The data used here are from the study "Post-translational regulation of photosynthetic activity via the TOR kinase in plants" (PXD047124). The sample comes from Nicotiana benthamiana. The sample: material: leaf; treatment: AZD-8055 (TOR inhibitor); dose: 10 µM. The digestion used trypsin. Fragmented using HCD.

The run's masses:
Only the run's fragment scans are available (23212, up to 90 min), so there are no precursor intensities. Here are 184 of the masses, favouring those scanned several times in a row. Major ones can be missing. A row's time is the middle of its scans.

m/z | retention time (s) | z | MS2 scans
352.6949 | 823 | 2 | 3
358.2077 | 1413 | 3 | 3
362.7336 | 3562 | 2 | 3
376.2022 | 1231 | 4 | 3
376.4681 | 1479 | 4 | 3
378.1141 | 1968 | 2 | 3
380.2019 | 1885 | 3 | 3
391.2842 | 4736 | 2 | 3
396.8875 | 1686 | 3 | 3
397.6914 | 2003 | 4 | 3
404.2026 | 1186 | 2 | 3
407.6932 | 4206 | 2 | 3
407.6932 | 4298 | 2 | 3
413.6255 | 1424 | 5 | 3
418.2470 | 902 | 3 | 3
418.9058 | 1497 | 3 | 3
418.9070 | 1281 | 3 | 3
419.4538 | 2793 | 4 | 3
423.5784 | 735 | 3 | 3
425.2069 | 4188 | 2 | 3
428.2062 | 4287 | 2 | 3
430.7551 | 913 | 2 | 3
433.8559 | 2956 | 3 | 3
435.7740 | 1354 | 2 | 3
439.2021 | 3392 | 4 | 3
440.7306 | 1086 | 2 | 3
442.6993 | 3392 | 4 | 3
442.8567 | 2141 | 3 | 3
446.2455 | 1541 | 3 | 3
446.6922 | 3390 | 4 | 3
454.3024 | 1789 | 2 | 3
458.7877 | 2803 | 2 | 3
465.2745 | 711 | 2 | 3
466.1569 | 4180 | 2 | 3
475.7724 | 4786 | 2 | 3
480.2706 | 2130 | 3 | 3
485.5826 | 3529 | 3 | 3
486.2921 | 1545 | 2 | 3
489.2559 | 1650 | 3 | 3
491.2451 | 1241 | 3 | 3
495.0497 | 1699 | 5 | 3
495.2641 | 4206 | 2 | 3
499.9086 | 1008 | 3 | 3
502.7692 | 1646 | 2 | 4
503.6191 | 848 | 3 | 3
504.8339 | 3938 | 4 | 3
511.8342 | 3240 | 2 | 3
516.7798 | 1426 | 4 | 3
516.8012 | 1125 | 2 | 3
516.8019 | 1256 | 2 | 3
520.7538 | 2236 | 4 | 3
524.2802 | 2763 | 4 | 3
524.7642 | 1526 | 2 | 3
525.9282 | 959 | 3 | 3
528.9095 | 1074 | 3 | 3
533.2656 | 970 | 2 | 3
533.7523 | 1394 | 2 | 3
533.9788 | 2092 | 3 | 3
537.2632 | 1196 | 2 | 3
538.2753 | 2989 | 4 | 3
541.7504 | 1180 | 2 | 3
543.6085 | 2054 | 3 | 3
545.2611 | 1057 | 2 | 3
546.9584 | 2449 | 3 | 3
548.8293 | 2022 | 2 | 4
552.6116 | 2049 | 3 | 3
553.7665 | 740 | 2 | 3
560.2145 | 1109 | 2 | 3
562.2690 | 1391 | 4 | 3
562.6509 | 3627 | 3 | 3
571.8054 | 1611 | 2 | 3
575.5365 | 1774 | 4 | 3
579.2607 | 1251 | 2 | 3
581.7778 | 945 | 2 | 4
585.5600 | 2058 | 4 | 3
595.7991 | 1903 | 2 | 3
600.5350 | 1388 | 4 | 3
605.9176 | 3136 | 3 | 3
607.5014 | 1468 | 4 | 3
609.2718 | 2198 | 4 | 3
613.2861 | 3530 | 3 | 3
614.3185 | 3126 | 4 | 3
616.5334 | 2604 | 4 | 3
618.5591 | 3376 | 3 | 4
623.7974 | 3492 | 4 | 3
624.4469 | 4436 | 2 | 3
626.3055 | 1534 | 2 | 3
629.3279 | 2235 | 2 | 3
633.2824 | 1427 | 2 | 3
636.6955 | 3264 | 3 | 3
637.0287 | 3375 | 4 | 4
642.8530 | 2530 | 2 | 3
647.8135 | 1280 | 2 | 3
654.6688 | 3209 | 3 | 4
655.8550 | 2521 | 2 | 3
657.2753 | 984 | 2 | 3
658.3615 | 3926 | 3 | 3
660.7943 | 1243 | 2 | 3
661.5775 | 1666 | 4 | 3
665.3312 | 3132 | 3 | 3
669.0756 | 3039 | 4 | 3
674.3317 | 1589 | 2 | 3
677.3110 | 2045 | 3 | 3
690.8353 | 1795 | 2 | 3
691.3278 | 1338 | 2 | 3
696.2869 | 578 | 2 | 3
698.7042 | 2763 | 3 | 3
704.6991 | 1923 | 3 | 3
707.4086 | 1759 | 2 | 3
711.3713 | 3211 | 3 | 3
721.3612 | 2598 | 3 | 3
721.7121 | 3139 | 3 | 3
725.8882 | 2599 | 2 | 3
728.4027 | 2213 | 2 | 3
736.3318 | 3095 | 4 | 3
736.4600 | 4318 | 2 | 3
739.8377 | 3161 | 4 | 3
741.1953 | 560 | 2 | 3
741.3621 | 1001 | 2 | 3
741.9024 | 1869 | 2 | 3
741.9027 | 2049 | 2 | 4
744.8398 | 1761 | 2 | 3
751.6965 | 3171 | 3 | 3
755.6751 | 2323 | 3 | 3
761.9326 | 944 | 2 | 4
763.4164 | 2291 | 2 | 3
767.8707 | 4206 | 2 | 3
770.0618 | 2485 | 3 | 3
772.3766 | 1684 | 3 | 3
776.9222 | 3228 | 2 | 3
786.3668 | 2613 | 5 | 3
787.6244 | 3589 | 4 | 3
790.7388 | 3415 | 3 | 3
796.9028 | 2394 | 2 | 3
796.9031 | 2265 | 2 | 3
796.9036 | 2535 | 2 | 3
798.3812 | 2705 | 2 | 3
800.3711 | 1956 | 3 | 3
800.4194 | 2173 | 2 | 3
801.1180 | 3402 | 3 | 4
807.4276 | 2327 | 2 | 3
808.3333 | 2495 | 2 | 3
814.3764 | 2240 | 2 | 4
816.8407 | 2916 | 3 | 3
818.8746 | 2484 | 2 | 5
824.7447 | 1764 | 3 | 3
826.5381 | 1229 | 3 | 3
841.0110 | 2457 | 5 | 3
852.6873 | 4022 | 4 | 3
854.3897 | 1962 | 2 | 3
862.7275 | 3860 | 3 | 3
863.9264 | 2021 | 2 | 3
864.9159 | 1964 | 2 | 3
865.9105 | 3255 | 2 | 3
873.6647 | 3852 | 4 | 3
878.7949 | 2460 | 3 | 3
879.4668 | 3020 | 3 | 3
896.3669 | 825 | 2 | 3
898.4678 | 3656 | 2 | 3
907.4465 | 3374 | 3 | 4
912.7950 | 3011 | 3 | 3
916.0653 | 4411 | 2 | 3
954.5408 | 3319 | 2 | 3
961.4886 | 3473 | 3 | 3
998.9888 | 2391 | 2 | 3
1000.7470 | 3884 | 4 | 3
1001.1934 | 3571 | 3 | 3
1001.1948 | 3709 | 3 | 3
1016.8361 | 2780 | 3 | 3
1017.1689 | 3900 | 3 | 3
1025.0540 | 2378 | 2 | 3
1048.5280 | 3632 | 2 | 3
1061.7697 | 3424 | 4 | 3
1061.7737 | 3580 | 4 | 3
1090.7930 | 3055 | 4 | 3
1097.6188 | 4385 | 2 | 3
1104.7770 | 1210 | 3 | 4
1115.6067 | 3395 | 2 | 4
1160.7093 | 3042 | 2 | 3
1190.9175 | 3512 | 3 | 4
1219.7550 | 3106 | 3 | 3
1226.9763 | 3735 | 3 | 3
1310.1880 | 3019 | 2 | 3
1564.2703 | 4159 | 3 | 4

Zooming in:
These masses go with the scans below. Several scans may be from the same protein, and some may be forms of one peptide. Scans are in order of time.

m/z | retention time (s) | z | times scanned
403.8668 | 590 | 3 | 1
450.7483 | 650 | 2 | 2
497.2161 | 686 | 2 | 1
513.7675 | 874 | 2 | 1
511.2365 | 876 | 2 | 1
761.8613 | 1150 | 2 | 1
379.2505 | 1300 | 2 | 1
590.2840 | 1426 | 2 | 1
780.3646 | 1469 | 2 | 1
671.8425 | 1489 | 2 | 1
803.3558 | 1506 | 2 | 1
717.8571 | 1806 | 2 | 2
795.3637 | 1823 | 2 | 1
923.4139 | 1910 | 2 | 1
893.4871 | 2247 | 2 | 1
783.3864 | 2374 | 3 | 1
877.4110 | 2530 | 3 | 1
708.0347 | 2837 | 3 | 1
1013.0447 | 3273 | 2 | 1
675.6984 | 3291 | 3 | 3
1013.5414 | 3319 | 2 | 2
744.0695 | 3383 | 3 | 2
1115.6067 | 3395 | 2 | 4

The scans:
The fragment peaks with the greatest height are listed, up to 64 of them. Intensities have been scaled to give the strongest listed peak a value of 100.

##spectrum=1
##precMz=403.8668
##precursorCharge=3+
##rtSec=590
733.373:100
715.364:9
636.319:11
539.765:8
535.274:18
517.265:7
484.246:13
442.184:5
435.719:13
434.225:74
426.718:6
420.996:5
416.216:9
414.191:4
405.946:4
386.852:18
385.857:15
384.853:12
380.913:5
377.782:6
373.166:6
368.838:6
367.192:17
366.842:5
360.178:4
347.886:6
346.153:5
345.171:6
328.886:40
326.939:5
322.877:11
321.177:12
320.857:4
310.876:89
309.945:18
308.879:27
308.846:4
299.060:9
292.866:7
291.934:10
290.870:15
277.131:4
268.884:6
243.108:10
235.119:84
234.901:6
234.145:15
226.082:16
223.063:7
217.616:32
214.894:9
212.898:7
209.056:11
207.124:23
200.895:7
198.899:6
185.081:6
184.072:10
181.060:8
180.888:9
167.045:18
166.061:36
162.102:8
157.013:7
Leading candidate: NQPHPTTP[Oxidation]SSK 90%
Annotated peaks:
y7: 733.373
y4: 434.225
y4^2: 217.616
y5: 535.274
y7^2: 367.192
b2-NH3: 226.082
y2: 234.145
y8^2: 435.719
y9^2: 484.246
y3: 321.177
y6: 636.319
b2: 243.108
y4-H2O: 416.216
y7-H2O: 715.364
y10-NH3^2: 539.765
y5-H2O: 517.265
y8-H2O^2: 426.718

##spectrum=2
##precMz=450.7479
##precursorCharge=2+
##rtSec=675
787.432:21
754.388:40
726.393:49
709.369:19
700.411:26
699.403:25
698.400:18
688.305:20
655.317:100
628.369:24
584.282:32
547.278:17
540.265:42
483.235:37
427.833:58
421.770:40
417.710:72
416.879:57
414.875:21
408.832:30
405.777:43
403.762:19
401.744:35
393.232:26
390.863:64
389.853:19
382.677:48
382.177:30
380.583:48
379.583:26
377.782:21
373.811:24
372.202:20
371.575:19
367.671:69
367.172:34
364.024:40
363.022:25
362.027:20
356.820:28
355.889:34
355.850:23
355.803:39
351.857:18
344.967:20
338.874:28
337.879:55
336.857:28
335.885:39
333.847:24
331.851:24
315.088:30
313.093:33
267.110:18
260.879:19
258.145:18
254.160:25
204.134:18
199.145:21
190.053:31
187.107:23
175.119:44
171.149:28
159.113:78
Leading candidate: RGPGDTAVK 60%
Annotated peaks:
b7: 655.317
a8: 726.393
b8: 754.388
b5: 483.235
b6: 584.282
y5-H2O^2: 258.145

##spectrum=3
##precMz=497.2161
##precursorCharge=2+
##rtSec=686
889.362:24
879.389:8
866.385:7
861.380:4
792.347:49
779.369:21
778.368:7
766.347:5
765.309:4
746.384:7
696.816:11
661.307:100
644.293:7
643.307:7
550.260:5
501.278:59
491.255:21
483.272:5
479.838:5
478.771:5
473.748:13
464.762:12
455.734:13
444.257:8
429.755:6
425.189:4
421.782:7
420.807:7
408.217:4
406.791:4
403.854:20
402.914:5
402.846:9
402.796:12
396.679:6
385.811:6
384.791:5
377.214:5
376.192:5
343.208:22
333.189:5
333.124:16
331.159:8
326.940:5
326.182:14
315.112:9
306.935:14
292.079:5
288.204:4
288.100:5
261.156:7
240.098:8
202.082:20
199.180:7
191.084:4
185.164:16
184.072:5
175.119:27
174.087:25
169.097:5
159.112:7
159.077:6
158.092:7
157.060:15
Leading candidate: NSMC[Carbamidomethyl]GTPAR 99%
Annotated peaks:
y6: 661.307
y5: 501.278
y7: 792.347
y1: 175.119
a2: 174.087
y3: 343.208
b2: 202.082
b3: 333.124
y3-NH3: 326.182
b3-H2O: 315.112
y8: 879.389
y6^2: 331.159
y4: 444.257
y1-NH3: 158.092
y6-H2O: 643.307
y7^2: 396.679
int(GT): 159.077
int(PA): 169.097
int(MC[Carbamidomethyl]): 292.079
b2-H2O: 184.072
y5-H2O: 483.272
y8-H2O: 861.380

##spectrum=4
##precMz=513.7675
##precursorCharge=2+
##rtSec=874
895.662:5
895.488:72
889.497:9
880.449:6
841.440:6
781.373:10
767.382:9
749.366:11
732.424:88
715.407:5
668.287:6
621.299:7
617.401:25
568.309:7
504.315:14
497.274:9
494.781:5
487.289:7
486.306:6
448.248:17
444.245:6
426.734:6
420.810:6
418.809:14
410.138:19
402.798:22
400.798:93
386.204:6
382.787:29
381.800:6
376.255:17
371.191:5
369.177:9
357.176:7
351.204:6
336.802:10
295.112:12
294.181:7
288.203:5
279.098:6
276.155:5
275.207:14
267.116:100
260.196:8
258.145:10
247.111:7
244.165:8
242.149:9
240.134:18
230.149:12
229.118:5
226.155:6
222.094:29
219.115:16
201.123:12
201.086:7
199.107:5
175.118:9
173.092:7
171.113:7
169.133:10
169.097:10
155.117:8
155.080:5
Leading candidate: MYDIQTKK 99%
Annotated peaks:
a2: 267.116
y6: 732.424
y7: 895.488
y5: 617.401
b3: 410.138
y3: 376.255
y7^2: 448.248
y2: 275.207
y4: 504.315
int(DI-CO): 201.123
int(TK): 230.149
b2: 295.112
int(IQ): 242.149
int(DIQ): 357.176
y4-NH3: 487.289
y4-H2O: 486.306
int(YD): 279.098
int(DI): 229.118

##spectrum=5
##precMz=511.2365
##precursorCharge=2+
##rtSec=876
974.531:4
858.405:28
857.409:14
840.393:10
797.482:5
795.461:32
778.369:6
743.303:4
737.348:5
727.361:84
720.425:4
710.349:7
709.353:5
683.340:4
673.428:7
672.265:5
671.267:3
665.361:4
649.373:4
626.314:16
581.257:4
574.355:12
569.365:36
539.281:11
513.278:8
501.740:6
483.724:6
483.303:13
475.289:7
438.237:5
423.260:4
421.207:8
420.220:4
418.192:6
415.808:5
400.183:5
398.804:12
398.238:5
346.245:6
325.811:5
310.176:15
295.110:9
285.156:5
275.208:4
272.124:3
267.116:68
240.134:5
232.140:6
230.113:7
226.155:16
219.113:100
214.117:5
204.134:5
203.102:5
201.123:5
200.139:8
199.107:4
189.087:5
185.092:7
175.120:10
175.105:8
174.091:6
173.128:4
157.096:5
Leading candidate: YMTSTQYK 99%
Annotated peaks:
y6: 727.361
a2: 267.116
y7: 858.405
y5: 626.314
y2: 310.176
y4: 539.281
y7-H2O: 840.393
b2: 295.110
y3-NH3: 421.207
int(TSTQ): 418.192
y6-H2O: 709.353
y3: 438.237

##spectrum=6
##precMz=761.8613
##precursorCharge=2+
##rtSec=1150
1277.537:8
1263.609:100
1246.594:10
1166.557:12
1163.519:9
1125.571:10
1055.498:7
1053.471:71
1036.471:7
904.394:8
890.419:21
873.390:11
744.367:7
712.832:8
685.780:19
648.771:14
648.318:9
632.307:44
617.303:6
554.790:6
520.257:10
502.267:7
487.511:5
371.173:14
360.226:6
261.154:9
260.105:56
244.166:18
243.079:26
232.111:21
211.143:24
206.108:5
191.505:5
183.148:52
Leading candidate: VC[Carbamidomethyl]PIYQNQC[Carbamidomethyl]VNK 99%
Annotated peaks:
y10: 1263.609
y8: 1053.471
b2: 260.105
int(PI-CO): 183.148
y10^2: 632.307
int(PI): 211.143
y7: 890.419
a2: 232.111
int(C[Carbamidomethyl]PI): 371.173
y9: 1166.557
y7-NH3: 873.390
y4: 520.257
y10-NH3: 1246.594
y5: 648.318
y2: 261.154
int(PIYQNQ): 744.367
int(PIYQ): 502.267
y3: 360.226

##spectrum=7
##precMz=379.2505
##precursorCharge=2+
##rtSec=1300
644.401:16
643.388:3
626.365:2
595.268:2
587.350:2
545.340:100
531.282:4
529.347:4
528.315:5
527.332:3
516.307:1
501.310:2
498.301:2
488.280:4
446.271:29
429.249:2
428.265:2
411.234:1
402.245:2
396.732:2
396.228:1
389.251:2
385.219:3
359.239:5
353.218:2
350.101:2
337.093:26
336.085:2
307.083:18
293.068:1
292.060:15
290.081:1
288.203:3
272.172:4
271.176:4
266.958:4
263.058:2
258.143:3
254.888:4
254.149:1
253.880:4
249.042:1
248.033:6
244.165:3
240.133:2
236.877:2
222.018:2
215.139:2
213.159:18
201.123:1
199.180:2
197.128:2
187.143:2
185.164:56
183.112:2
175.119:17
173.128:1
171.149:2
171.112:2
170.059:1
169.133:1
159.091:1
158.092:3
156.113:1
Leading candidate: LVVGTLR 99%
Annotated peaks:
y5: 545.340
a2: 185.164
y4: 446.271
b2: 213.159
y1: 175.119
y5-NH3: 528.315
y2-NH3: 271.176
y2: 288.203
y1-NH3: 158.092
int(VGT): 258.143
y5-H2O: 527.332
y4-NH3: 429.249
y3: 389.251
y4-H2O: 428.265
int(TL-H2O): 197.128
int(VGT-H2O): 240.133
int(TL-CO): 187.143
int(TL): 215.139

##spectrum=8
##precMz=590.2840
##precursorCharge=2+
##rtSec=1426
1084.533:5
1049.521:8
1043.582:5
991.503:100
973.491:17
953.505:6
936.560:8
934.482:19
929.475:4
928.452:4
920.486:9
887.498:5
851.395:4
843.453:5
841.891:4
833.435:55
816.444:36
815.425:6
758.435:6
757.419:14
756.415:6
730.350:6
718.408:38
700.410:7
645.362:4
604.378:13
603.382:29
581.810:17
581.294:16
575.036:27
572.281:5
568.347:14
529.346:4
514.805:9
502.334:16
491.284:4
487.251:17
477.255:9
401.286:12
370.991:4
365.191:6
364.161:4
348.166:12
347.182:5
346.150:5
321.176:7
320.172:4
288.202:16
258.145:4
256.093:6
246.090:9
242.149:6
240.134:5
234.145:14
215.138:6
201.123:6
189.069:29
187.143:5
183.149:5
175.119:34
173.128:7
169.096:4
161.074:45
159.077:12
Leading candidate: GMGTDDTTLIR 90%
Annotated peaks:
y9: 991.503
y7: 833.435
a2: 161.074
y6: 718.408
y1: 175.119
b2: 189.069
y5: 603.382
y8: 934.482
y9-H2O: 973.491
y9-H2O^2: 487.251
y4: 502.334
y2: 288.202
y3: 401.286
int(GT): 159.077
b3: 246.090
int(TL): 215.138
y7-H2O: 815.425
int(TL-CO): 187.143

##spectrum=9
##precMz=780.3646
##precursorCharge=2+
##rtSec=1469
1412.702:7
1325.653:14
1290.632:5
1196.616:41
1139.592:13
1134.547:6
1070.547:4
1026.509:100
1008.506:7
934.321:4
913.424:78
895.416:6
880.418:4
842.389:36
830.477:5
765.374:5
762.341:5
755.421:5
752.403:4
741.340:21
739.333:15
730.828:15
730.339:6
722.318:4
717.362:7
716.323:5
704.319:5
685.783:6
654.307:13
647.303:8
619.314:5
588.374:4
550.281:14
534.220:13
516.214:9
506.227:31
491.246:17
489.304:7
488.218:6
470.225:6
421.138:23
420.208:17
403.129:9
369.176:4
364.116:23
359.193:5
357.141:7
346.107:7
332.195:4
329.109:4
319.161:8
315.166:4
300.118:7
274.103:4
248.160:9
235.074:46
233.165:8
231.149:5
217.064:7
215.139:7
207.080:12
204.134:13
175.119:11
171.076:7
Leading candidate: no peptide assigned

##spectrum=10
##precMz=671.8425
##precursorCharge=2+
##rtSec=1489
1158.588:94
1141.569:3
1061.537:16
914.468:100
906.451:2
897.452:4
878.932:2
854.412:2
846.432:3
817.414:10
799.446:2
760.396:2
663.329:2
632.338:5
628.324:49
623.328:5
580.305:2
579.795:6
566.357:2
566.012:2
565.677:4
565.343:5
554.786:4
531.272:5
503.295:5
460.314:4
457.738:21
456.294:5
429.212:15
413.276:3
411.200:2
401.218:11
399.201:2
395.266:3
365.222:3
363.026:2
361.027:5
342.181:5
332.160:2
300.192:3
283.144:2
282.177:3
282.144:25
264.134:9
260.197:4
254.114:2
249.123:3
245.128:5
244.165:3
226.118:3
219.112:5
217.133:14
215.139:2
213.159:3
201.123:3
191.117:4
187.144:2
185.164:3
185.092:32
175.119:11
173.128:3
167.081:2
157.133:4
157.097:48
Leading candidate: SPPFPGQESLQR 99%
Annotated peaks:
y8: 914.468
y10: 1158.588
y11^2: 628.324
a2: 157.097
b2: 185.092
b3: 282.144
y8^2: 457.738
y9: 1061.537
b4: 429.212
int(PF-CO): 217.133
a4: 401.218
y1: 175.119
y7: 817.414
b3-H2O: 264.134
y10^2: 579.795
int(PF): 245.128
y4: 503.295
y9^2: 531.272
int(PPF): 342.181
y5: 632.338
y10-NH3: 1141.569
int(SL-CO): 173.128
int(SL): 201.123
b4-H2O: 411.200
y6: 760.396
p-NH3^2: 663.329
int(PFPG): 399.201
b2-H2O: 167.081

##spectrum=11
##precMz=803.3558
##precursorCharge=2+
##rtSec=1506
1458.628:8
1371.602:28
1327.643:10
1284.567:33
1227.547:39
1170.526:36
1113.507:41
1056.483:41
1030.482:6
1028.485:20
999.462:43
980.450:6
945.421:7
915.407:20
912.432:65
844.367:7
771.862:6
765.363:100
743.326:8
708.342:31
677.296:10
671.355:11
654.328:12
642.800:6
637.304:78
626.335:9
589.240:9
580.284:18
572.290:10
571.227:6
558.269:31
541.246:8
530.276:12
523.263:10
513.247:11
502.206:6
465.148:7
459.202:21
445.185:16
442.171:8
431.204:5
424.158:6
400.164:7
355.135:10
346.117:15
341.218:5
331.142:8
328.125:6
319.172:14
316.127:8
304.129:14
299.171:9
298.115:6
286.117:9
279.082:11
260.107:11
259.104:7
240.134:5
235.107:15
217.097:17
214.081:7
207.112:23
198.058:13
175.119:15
Leading candidate: MM[Oxidation]EGIIATSYSSGDK 60% or M[Oxidation]MEGIIATSYSSGDK 30%
Same sequence; the site is what is uncertain.
Annotated peaks (top candidate):
b10: 1113.507
y10: 1028.485
y9: 915.407
b2: 279.082
y13: 1327.643
y7: 743.326
y8: 844.367
b4: 465.148

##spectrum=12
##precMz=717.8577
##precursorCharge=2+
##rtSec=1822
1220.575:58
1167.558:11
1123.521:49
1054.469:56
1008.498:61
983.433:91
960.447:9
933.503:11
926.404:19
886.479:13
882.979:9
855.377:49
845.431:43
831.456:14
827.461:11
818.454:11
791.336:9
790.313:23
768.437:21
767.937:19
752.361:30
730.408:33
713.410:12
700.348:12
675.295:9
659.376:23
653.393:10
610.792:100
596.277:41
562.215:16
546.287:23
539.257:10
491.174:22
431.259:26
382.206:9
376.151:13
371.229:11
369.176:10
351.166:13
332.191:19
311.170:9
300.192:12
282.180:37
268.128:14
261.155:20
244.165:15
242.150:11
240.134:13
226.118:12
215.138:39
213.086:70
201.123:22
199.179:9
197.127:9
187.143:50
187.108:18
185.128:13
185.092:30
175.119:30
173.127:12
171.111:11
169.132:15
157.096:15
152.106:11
Leading candidate: LTPDYDALDVANK 99%
Annotated peaks:
y11^2: 610.792
y9: 1008.498
y11: 1220.575
a2: 187.143
y10: 1123.521
y8: 845.431
b2: 215.138
y7: 730.408
y4: 431.259
y5: 546.287
y6: 659.376
int(PDYD): 491.174
y2: 261.155
y3: 332.191
int(PDYDA): 562.215
int(PDY): 376.151
b2-H2O: 197.127
int(PDYDAL): 675.295

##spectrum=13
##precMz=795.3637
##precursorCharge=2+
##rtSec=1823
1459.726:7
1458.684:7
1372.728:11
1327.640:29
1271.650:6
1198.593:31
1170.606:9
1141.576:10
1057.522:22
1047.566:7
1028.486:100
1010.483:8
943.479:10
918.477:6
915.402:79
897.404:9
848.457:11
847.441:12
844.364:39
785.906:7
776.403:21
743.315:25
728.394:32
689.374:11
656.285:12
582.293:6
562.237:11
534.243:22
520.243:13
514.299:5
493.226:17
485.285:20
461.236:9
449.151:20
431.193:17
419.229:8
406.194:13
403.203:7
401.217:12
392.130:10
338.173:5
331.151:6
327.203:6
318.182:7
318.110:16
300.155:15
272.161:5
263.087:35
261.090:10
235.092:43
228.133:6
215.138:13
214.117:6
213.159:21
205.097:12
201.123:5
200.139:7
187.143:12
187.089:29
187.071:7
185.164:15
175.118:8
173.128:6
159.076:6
Leading candidate: MMEGIIATSYSSGDK 99%
Annotated peaks:
y10: 1028.486
y9: 915.402
a2: 235.092
y8: 844.364
b2: 263.087
y12: 1198.593
y13: 1327.640
y7: 743.315
a5: 534.243
b4: 449.151
int(MEGI): 431.193
y5: 493.226
int(MEG): 318.110
int(EGI): 300.155
y4: 406.194
y6: 656.285
b5: 562.237
y11: 1141.576
b3: 392.130
int(ME): 261.090
y9-H2O: 897.404
y10-H2O: 1010.483
int(EG): 187.071
y14: 1458.684
int(EG-CO): 159.076

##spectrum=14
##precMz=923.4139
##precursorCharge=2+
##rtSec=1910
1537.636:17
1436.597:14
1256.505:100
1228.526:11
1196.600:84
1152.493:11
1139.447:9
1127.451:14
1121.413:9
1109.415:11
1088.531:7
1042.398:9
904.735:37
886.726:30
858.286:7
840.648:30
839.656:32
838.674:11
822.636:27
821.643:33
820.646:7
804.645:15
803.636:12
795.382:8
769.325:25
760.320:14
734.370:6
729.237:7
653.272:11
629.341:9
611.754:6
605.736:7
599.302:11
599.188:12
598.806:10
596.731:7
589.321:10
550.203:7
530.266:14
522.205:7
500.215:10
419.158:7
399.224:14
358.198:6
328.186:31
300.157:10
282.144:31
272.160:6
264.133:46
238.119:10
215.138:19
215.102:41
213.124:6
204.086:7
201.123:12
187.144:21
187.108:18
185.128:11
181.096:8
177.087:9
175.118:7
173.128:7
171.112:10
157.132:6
Leading candidate: DVLAC[Carbamidomethyl]VHDGC[Carbamidomethyl]EPTTLAS selected as M+1 90%
Annotated peaks:
b11: 1256.505
b2: 215.102
b3: 328.186
int(PTT-H2O): 282.144
b14-H2O^2: 769.325
a2: 187.108
b14-H2O: 1537.636
b10: 1127.451
b13-H2O: 1436.597
b4: 399.224
y6: 589.321
int(PTT): 300.157
y2: 177.087
b7: 795.382
y3-H2O: 272.160

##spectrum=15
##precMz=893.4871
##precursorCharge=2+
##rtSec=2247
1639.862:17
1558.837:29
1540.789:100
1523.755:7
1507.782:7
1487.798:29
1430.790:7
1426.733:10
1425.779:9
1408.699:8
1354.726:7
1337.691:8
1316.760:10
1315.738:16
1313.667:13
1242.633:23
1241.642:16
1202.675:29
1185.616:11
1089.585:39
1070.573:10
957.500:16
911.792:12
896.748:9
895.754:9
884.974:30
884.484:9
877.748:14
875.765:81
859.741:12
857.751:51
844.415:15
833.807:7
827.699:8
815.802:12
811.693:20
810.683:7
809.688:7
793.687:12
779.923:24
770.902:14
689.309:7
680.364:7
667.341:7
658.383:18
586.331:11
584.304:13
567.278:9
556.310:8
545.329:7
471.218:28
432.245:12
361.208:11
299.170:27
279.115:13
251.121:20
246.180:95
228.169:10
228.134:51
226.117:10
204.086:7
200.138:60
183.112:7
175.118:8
Leading candidate: none found

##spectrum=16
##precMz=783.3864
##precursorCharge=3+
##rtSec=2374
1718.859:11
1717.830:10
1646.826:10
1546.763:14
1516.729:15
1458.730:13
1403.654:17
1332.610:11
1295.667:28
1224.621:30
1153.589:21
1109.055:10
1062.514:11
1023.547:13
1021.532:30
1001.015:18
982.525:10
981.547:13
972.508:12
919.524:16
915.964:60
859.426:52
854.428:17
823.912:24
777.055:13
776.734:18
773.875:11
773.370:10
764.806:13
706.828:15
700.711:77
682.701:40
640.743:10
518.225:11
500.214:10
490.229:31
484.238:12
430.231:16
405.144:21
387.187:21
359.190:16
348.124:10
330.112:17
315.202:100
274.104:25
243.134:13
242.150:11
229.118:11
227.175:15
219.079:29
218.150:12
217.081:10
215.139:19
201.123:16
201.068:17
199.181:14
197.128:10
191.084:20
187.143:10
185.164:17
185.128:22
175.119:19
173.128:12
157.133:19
Leading candidate: MSEGIIATSYSAGDKFFIDPAK 98%
Annotated peaks:
y3: 315.202
y17^2: 915.964
y16^2: 859.426
a5: 490.229
b2: 219.079
y12: 1295.667
int(SEG): 274.104
y15^2: 823.912
int(IA): 185.128
int(SEGI): 387.187
b4: 405.144
a2: 191.084
int(IA-CO): 157.133
y19^2: 1001.015
b2-H2O: 201.068
b3-H2O: 330.112
y2-NH3: 201.123
y4: 430.231
int(II): 227.175
int(II-CO): 199.181
y13: 1458.730
y18^2: 972.508
y2: 218.150
b5: 518.225
y14^2 iso1: 773.875
int(ID): 229.118
y21^2: 1109.055
y15: 1646.826
y14^2: 773.370
y16: 1717.830
b5-H2O: 500.214
int(SE): 217.081
b3: 348.124

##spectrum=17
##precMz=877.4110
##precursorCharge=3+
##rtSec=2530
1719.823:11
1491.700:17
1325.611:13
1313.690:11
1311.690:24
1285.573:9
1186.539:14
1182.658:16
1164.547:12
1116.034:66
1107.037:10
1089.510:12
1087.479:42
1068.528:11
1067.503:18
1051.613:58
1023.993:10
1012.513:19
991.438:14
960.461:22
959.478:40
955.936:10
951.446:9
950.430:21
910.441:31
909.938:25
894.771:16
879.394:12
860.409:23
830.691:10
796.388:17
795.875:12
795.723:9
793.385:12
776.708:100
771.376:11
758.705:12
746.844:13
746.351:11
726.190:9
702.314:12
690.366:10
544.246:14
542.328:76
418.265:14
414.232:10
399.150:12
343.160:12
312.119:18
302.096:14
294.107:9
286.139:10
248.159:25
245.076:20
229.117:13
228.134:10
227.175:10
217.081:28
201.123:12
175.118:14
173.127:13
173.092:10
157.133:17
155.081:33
Leading candidate: DEGPPSEVVEVSAFVHAC[Carbamidomethyl]EGDAVTK selected as M+1 99%
Annotated peaks:
y22^3: 776.708
y21^2: 1116.034
y10: 1087.479
y18^2: 959.478
int(GP): 155.081
y17^2 iso1: 910.441
a2: 217.081
y2: 248.159
y17^2: 909.938
y16^2: 860.409
y9: 950.430
b2: 245.076
y20^2: 1067.503
y14: 1491.700
b3: 302.096
y11: 1186.539
y10^2: 544.246
y4: 418.265
int(EV): 229.117
y15^2: 795.875
y4-NH3^2: 201.123
y22^2: 1164.547
b4: 399.150
y8: 879.394
int(GDAV): 343.160
y14^2: 746.351
y16: 1719.823
y19^2: 1023.993
y21-H2O^2: 1107.037
int(DAV): 286.139
b18^2: 955.936

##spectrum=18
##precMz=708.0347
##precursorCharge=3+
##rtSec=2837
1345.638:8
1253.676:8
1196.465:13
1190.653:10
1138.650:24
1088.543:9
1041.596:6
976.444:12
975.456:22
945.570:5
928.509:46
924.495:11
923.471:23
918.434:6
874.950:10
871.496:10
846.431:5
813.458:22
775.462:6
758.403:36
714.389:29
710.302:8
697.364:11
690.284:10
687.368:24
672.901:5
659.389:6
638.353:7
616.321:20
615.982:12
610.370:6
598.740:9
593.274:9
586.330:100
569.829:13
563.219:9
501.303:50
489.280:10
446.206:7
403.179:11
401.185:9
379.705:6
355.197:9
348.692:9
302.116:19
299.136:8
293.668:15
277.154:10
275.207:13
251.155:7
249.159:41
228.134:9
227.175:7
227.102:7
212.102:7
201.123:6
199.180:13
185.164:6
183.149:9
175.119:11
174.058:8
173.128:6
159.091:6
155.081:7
Leading candidate: LYPGGSFFDPLGLAADPEKK 99%
Annotated peaks:
y4: 501.303
y9: 928.509
a2: 249.159
y7: 758.403
y6: 687.368
y11: 1138.650
y18^2: 923.471
y18^3 iso1: 616.321
y11^2: 569.829
y2: 275.207
y18^3: 615.982
b2: 277.154
y17^2: 874.950
y8: 871.496
int(PEK): 355.197
int(PGGSFF): 593.274
int(PGGS): 299.136
y12: 1253.676
int(PGG): 212.102
y4^2: 251.155
int(PGGSF): 446.206
y7^2: 379.705
y10: 1041.596
y16^2: 846.431

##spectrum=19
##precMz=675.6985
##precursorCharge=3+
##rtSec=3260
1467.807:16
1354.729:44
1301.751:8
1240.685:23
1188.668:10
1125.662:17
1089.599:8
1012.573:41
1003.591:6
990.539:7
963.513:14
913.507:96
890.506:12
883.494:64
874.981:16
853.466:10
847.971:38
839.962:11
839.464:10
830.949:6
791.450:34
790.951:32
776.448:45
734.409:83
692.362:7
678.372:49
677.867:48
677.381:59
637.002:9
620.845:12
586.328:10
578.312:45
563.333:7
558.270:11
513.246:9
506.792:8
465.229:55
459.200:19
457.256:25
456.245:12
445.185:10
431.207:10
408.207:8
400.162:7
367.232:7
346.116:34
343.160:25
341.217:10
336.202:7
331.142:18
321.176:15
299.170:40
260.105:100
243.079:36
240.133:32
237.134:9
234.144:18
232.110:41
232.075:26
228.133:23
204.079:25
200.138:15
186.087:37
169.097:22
Leading candidate: VC[Carbamidomethyl]ANLLNDLVHVVIGSSSK 99%
Annotated peaks:
b2: 260.105
y9: 913.507
y14^2: 734.409
y17^2: 883.494
y7: 677.381
y5: 465.229
y13^2 iso1: 678.372
y13^2: 677.867
y8: 776.448
y6: 578.312
y13: 1354.729
y10: 1012.573
a2: 232.110
int(ANL): 299.170
y16^2: 847.971
int(AN): 186.087
y15^2 iso1: 791.450
int(C[Carbamidomethyl]AN): 346.116
y15^2: 790.951
int(C[Carbamidomethyl]A): 232.075
int(C[Carbamidomethyl]A-CO): 204.079
int(LND): 343.160
y9^2: 457.256
y12: 1240.685
int(NL): 228.133
int(C[Carbamidomethyl]ANL): 459.200
b3: 331.142
y2: 234.144
y11: 1125.662
y14: 1467.807
y17-NH3^2: 874.981
int(NL-CO): 200.138
y3: 321.176
y18^2: 963.513
y12^2: 620.845
int(LLND): 456.245
b5: 558.270
y16-NH3^2 iso1: 839.962
int(NLL): 341.217
b4: 445.185
y16-NH3^2: 839.464
int(VH): 237.134
y10^2: 506.792
y4: 408.207
y11^2: 563.333
int(VHV): 336.202

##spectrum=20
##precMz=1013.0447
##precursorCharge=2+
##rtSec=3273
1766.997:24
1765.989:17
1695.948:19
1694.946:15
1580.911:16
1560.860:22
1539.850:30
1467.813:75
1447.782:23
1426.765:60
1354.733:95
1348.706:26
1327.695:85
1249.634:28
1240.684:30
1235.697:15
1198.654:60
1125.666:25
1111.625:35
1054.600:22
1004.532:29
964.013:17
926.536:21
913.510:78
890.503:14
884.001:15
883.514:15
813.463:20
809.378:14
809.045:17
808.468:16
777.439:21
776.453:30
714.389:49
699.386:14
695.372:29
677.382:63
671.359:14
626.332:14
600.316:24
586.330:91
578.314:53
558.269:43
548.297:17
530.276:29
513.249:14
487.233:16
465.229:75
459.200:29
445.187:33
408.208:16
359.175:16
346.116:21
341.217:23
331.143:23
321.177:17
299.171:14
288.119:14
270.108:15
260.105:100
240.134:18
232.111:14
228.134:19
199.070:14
The same neutral mass as scan 19, at another charge and at about the same time. Shared peaks include that scan's y6, y7, y8, y9, y11, y12, y13 and y14.
Leading candidate: VC[Carbamidomethyl]ANLLNDLVHVVIGSSSK 99%
Annotated peaks:
b2: 260.105
y13: 1354.733
y9: 913.510
y14: 1467.813
y5: 465.229
y7: 677.382
y6: 578.314
b5: 558.269
b4: 445.187
y8: 776.453
y12: 1240.684
int(C[Carbamidomethyl]ANL): 459.200
p-NH3^2: 1004.532
a5: 530.276
b11: 1249.634
b12: 1348.706
y11: 1125.666
y17 iso1: 1766.997
b13: 1447.782
b3: 331.143
int(NLL): 341.217
b14: 1560.860
int(C[Carbamidomethyl]AN): 346.116
int(NL): 228.134
y16 iso1: 1695.948
y3: 321.177
y17: 1765.989
y15: 1580.911
y4: 408.208
y16: 1694.946
int(ANL): 299.171
a2: 232.111
b6: 671.359

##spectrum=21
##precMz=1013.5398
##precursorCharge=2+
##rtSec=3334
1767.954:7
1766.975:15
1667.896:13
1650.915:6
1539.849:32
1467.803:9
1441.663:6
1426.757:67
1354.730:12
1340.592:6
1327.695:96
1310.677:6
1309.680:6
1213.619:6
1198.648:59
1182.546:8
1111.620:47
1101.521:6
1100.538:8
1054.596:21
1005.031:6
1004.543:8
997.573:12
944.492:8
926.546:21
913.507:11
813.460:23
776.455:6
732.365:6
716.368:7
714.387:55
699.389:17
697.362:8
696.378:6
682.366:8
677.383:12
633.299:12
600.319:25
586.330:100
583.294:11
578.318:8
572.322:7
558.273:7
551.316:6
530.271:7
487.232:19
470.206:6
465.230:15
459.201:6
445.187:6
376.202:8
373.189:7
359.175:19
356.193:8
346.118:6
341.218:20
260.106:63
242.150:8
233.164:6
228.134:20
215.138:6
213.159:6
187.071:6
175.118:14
Leading candidate: VC[Carbamidomethyl]ANLLNDLVHVVIGSSSK selected as M+1 85%
Annotated peaks:
b2: 260.106
y5: 465.230
y7: 677.383
y13: 1354.730
y9: 913.507
y14: 1467.803
p-NH3^2: 1004.543
y6: 578.318
b5: 558.273
y8: 776.455
b4: 445.187

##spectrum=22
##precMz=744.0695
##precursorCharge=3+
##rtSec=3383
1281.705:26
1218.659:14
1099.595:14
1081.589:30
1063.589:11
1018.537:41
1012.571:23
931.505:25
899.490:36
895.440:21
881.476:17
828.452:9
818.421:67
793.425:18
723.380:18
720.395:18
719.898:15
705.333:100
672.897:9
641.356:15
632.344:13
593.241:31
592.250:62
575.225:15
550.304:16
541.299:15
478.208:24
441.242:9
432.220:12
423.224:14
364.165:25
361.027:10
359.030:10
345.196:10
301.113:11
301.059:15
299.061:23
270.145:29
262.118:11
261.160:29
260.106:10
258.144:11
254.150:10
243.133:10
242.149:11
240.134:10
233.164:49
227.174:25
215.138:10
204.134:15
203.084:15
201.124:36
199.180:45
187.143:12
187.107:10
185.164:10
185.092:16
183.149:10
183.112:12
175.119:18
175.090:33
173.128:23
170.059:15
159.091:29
Leading candidate: LLGTNLDTALSLSLLLNNC[Carbamidomethyl]GK 90%
Annotated peaks:
y6: 705.333
y7: 818.421
y5: 592.250
a2: 199.180
y9: 1018.537
b9: 899.490
int(LS): 201.124
b11-H2O: 1081.589
b13-H2O: 1281.705
y8: 931.505
y3: 364.165
b2: 227.174
y4: 478.208
int(LS-CO): 173.128
b10: 1012.571
b9-H2O: 881.476
y2: 204.134
y5-NH3: 575.225
b11: 1099.595
y11: 1218.659
int(LS-H2O): 183.112
y2-NH3: 187.107
b8: 828.452

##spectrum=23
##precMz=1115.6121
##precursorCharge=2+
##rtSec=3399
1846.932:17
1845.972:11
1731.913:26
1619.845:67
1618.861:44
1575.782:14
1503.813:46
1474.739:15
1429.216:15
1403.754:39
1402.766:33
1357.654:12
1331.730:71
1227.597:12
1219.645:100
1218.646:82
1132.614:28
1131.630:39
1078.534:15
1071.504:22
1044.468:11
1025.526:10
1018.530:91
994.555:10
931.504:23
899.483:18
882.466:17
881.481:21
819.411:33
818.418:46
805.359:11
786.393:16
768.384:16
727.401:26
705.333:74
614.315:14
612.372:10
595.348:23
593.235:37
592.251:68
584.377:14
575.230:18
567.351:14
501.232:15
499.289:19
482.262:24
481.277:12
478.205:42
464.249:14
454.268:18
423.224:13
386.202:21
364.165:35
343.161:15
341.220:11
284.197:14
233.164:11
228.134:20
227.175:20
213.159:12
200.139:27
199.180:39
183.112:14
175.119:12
The same neutral mass as scan 22, in a different charge state and at about the same time. Recurring here: that scan's y3, y4, y5, y6, y7, y8, y9 and y11.
Leading candidate: LLGTNLDTALSLSLLLNNC[Carbamidomethyl]GK 99%
Annotated peaks:
y11 iso1: 1219.645
y9: 1018.530
y11: 1218.646
y6: 705.333
y12: 1331.730
y5: 592.251
y7: 818.418
y14: 1503.813
y15: 1618.861
y4: 478.205
a2: 199.180
y10: 1131.630
y3: 364.165
y13: 1402.766
int(NL-CO): 200.139
y16: 1731.913
b7: 727.401
b5-NH3: 482.262
b6-NH3: 595.348
y8: 931.504
int(LGTN): 386.202
b9-H2O: 881.481
int(NL): 228.134
b2: 227.175
b5: 499.289
b9: 899.483
y5-NH3: 575.230
b9-NH3: 882.466
int(NLD): 343.161
a6: 584.377
b3: 284.197
b5-H2O: 481.277
y17: 1845.972
int(LLN): 341.220
b10-H2O: 994.555
b6: 612.372

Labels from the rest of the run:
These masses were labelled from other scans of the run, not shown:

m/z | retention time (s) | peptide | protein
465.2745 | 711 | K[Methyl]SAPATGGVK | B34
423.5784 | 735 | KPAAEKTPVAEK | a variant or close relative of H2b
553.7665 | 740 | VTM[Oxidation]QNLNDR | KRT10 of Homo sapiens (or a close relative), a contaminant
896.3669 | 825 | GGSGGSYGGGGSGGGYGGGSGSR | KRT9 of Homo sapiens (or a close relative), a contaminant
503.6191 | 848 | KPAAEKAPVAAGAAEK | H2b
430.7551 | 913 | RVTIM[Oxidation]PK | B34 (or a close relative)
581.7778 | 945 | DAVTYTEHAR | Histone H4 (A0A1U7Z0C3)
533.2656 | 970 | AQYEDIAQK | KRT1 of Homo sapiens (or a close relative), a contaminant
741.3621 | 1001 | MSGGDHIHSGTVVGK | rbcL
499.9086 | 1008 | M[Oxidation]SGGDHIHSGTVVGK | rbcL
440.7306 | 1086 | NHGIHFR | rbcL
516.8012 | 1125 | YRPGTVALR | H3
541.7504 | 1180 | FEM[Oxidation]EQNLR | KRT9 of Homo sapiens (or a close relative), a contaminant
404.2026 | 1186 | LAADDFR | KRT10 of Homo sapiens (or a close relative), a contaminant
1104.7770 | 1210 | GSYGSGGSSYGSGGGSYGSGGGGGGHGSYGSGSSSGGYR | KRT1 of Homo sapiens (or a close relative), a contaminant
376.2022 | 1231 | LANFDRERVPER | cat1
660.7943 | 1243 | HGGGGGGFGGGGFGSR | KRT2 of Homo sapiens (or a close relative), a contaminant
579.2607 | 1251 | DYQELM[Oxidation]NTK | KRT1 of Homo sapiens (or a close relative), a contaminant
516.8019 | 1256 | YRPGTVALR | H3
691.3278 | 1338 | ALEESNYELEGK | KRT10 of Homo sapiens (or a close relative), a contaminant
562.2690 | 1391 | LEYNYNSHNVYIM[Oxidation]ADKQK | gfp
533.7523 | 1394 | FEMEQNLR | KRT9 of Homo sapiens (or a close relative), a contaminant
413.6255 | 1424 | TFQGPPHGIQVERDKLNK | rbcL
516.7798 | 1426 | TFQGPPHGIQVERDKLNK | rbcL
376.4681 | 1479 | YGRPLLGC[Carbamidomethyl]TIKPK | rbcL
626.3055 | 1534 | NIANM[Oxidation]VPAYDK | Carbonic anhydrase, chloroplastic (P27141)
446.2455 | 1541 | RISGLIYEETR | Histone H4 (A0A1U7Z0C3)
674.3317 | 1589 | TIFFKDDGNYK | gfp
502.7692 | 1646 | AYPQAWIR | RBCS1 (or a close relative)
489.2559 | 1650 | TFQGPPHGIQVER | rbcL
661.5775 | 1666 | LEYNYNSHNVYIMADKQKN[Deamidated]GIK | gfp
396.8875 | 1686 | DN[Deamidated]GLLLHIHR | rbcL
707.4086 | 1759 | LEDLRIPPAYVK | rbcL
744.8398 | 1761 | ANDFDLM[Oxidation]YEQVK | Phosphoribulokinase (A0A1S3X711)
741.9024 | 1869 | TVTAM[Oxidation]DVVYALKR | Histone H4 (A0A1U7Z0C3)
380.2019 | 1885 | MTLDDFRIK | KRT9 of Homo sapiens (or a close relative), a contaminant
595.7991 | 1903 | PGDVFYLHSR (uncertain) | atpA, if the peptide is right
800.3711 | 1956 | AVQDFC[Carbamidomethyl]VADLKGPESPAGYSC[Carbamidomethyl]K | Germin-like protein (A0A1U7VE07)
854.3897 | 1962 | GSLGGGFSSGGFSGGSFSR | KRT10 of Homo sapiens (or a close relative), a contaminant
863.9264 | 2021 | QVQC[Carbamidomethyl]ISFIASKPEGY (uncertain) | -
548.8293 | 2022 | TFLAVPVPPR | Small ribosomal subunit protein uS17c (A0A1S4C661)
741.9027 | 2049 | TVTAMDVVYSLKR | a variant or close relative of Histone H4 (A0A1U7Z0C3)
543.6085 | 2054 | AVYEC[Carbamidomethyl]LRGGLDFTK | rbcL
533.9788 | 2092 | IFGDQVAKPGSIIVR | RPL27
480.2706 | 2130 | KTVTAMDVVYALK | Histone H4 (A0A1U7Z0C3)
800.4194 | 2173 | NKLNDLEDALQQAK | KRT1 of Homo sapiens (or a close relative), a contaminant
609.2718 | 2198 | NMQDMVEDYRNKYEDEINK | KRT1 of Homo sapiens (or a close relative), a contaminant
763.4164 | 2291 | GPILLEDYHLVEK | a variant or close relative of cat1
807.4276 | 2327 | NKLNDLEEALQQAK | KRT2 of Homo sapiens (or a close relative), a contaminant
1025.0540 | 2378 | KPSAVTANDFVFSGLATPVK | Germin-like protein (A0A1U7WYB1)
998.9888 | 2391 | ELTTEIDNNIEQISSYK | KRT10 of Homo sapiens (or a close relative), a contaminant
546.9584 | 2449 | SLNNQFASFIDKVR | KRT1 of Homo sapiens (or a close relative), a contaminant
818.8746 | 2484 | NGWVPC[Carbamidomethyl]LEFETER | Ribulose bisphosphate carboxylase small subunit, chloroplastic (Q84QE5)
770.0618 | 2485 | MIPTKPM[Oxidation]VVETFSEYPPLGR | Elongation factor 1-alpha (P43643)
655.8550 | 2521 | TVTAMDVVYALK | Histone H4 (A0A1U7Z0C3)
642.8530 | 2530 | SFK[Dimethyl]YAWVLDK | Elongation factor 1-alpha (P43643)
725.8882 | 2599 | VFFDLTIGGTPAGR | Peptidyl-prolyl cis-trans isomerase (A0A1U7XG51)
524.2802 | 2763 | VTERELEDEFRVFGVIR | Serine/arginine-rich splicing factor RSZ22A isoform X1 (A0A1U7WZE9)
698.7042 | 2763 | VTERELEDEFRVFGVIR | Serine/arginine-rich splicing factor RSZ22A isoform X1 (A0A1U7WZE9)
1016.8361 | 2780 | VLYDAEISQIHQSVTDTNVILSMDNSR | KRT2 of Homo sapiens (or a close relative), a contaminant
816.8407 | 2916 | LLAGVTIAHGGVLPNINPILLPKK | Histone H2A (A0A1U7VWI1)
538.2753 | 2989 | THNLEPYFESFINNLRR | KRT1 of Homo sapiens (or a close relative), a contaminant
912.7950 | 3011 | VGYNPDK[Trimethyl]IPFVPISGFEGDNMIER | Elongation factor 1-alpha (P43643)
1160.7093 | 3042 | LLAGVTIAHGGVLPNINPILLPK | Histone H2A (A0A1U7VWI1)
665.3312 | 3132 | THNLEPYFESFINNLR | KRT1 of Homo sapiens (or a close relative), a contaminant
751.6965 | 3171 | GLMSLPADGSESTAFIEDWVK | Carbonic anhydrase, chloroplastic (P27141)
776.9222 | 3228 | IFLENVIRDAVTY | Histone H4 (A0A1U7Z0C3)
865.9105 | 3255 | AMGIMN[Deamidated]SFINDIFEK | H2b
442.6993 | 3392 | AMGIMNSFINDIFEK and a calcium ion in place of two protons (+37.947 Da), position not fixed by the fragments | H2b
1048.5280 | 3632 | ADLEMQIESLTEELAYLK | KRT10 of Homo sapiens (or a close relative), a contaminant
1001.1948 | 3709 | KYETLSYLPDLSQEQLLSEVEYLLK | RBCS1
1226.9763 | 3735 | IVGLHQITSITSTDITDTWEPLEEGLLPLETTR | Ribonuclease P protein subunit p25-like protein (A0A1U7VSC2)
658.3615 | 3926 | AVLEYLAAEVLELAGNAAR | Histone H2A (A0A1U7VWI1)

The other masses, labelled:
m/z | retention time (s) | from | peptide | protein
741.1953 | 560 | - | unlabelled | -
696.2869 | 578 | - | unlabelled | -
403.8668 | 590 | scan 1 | NQPHPTTP[Oxidation]SSK | 14 kDa proline-rich protein DC2.15-like (A0A1U7YI39)
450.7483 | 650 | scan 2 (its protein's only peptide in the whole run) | RGPGDTAVK (uncertain) | Cleavage and polyadenylation specificity factor subunit 6-like (A0A1U7XIC9), if the peptide is right (rests on one peptide)
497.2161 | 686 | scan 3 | NSMC[Carbamidomethyl]GTPAR | Purple acid phosphatase (A0A1U7WLZ7)
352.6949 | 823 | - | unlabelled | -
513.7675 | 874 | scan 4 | MYDIQTKK | RPL23A
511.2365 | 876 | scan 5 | YMTSTQYK | Acid phosphatase 1-like (A0A1U7W5M1)
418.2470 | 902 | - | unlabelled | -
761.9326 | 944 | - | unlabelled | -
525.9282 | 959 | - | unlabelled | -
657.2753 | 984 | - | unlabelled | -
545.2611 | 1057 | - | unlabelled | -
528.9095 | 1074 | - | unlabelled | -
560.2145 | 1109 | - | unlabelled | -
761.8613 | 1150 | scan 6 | VC[Carbamidomethyl]PIYQNQC[Carbamidomethyl]VNK | Purple acid phosphatase (A0A1U7WLZ7)
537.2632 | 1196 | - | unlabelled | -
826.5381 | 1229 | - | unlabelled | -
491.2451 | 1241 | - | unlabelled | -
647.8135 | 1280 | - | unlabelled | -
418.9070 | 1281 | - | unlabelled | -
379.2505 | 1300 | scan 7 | LVVGTLR | Small nuclear ribonucleoprotein G (A0A1U7XTU2)
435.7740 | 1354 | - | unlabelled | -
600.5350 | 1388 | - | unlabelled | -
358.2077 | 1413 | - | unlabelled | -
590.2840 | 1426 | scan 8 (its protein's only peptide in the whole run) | GMGTDDTTLIR | Annexin (A0A1S3ZQZ9) (rests on one peptide)
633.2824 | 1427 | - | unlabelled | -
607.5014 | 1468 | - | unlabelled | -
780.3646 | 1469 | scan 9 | unlabelled | -
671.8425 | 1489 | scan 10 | SPPFPGQESLQR | Purple acid phosphatase (A0A1U7WLZ7)
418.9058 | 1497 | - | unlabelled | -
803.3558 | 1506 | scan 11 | MM[Oxidation]EGIIATSYSSGDK (site uncertain) | a variant or close relative of H/ACA ribonucleoprotein complex subunit (A0A1S3XAL0)
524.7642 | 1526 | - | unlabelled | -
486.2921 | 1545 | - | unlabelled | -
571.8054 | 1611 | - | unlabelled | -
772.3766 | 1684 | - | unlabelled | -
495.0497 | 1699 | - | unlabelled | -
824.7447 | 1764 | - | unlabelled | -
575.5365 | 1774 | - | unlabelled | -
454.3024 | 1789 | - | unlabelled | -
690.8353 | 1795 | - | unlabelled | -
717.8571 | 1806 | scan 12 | LTPDYDALDVANK | RPL23A
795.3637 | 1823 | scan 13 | MMEGIIATSYSSGDK | a variant or close relative of H/ACA ribonucleoprotein complex subunit (A0A1S3XAL0)
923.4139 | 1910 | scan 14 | DVLAC[Carbamidomethyl]VHDGC[Carbamidomethyl]EPTTLAS selected as M+1 | Purple acid phosphatase (A0A1U7WLZ7)
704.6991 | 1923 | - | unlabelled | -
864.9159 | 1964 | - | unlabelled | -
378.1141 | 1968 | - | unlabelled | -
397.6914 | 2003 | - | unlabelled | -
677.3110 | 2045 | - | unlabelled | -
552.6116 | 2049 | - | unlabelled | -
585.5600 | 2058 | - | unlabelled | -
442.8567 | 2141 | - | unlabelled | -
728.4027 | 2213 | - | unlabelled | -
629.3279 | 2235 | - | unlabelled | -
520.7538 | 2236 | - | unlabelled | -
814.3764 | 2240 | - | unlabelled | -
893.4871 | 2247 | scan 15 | unlabelled | -
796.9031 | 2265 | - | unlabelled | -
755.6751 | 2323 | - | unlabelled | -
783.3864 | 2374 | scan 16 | MSEGIIATSYSAGDKFFIDPAK | H/ACA ribonucleoprotein complex subunit (A0A1S3XAL0)
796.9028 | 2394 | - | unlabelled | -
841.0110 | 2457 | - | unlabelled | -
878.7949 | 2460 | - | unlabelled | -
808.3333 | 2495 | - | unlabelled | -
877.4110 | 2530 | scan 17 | DEGPPSEVVEVSAFVHAC[Carbamidomethyl]EGDAVTK selected as M+1 | H/ACA ribonucleoprotein complex subunit (A0A1S3XAL0)
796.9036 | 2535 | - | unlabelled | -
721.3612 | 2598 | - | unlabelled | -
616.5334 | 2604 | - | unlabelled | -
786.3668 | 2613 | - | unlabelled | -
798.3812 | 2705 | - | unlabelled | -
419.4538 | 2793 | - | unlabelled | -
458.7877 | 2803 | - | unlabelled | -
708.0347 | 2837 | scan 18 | LYPGGSFFDPLGLAADPEKK | Chlorophyll a-b binding protein, chloroplastic (A0A1U7Z0W2)
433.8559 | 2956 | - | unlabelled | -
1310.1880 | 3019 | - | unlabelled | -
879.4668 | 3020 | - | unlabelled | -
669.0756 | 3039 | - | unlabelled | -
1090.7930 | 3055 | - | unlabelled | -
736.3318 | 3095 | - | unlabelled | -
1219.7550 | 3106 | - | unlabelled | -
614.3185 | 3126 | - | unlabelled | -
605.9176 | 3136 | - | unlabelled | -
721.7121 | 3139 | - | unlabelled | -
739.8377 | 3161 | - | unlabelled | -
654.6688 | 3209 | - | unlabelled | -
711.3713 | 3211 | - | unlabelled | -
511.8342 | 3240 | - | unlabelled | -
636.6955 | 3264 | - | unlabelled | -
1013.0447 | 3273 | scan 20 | VC[Carbamidomethyl]ANLLNDLVHVVIGSSSK | 14 kDa proline-rich protein DC2.15-like (A0A1U7YI39)
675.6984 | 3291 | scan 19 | VC[Carbamidomethyl]ANLLNDLVHVVIGSSSK | 14 kDa proline-rich protein DC2.15-like (A0A1U7YI39)
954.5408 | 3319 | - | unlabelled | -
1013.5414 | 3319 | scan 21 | VC[Carbamidomethyl]ANLLNDLVHVVIGSSSK selected as M+1 | 14 kDa proline-rich protein DC2.15-like (A0A1U7YI39)
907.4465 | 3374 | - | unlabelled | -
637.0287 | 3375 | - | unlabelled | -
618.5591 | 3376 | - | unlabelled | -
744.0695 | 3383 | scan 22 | LLGTNLDTALSLSLLLNNC[Carbamidomethyl]GK | 14 kDa proline-rich protein DC2.15-like (A0A1U7YI39)
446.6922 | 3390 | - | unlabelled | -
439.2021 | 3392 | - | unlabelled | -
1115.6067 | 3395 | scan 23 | LLGTNLDTALSLSLLLNNC[Carbamidomethyl]GK | 14 kDa proline-rich protein DC2.15-like (A0A1U7YI39)
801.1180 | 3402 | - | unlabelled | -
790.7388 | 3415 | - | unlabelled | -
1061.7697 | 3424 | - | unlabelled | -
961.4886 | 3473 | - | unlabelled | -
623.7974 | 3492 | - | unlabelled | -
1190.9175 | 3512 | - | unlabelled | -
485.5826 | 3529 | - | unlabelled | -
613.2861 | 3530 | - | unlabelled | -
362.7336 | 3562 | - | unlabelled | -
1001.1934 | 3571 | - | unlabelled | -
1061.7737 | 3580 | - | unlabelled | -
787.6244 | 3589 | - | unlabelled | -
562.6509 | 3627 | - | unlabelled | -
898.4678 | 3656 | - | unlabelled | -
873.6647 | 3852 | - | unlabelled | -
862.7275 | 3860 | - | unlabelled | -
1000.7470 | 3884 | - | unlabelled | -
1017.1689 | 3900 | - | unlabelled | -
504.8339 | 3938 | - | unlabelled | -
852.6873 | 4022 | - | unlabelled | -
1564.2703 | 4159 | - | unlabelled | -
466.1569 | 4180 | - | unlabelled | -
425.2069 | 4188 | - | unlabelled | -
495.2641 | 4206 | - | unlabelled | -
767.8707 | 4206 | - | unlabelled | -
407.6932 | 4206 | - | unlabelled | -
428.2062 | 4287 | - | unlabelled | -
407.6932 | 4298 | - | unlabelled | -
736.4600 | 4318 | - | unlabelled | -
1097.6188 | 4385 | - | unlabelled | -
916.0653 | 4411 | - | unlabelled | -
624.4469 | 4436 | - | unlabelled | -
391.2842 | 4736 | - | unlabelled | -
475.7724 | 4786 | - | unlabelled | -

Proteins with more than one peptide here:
- Scans 1, 19, 20, 21, 22 and 23: 3 peptides of 14 kDa proline-rich protein DC2.15-like (LOC104247326, A0A1U7YI39, Nicotiana sylvestris). These scans cover residues 36-46, 60-78 and 105-125 of its 134 residues.
- Scans 3, 6, 10 and 14: 4 peptides of Purple acid phosphatase (LOC104225223, A0A1U7WLZ7, Nicotiana sylvestris). These scans cover residues 239-247, 294-305, 523-534 and 613-629 of its 629 residues.
- Scans 4 and 12: 2 peptides of Large ribosomal subunit protein uL23 (RPL23A, Q07761, Nicotiana tabacum). These scans cover residues 114-121 and 138-150 of its 154 residues.
- Scans 11, 13, 16 and 17: 3 peptides of H/ACA ribonucleoprotein complex subunit (LOC107762965, A0A1S3XAL0, Nicotiana tabacum) or of its close relatives.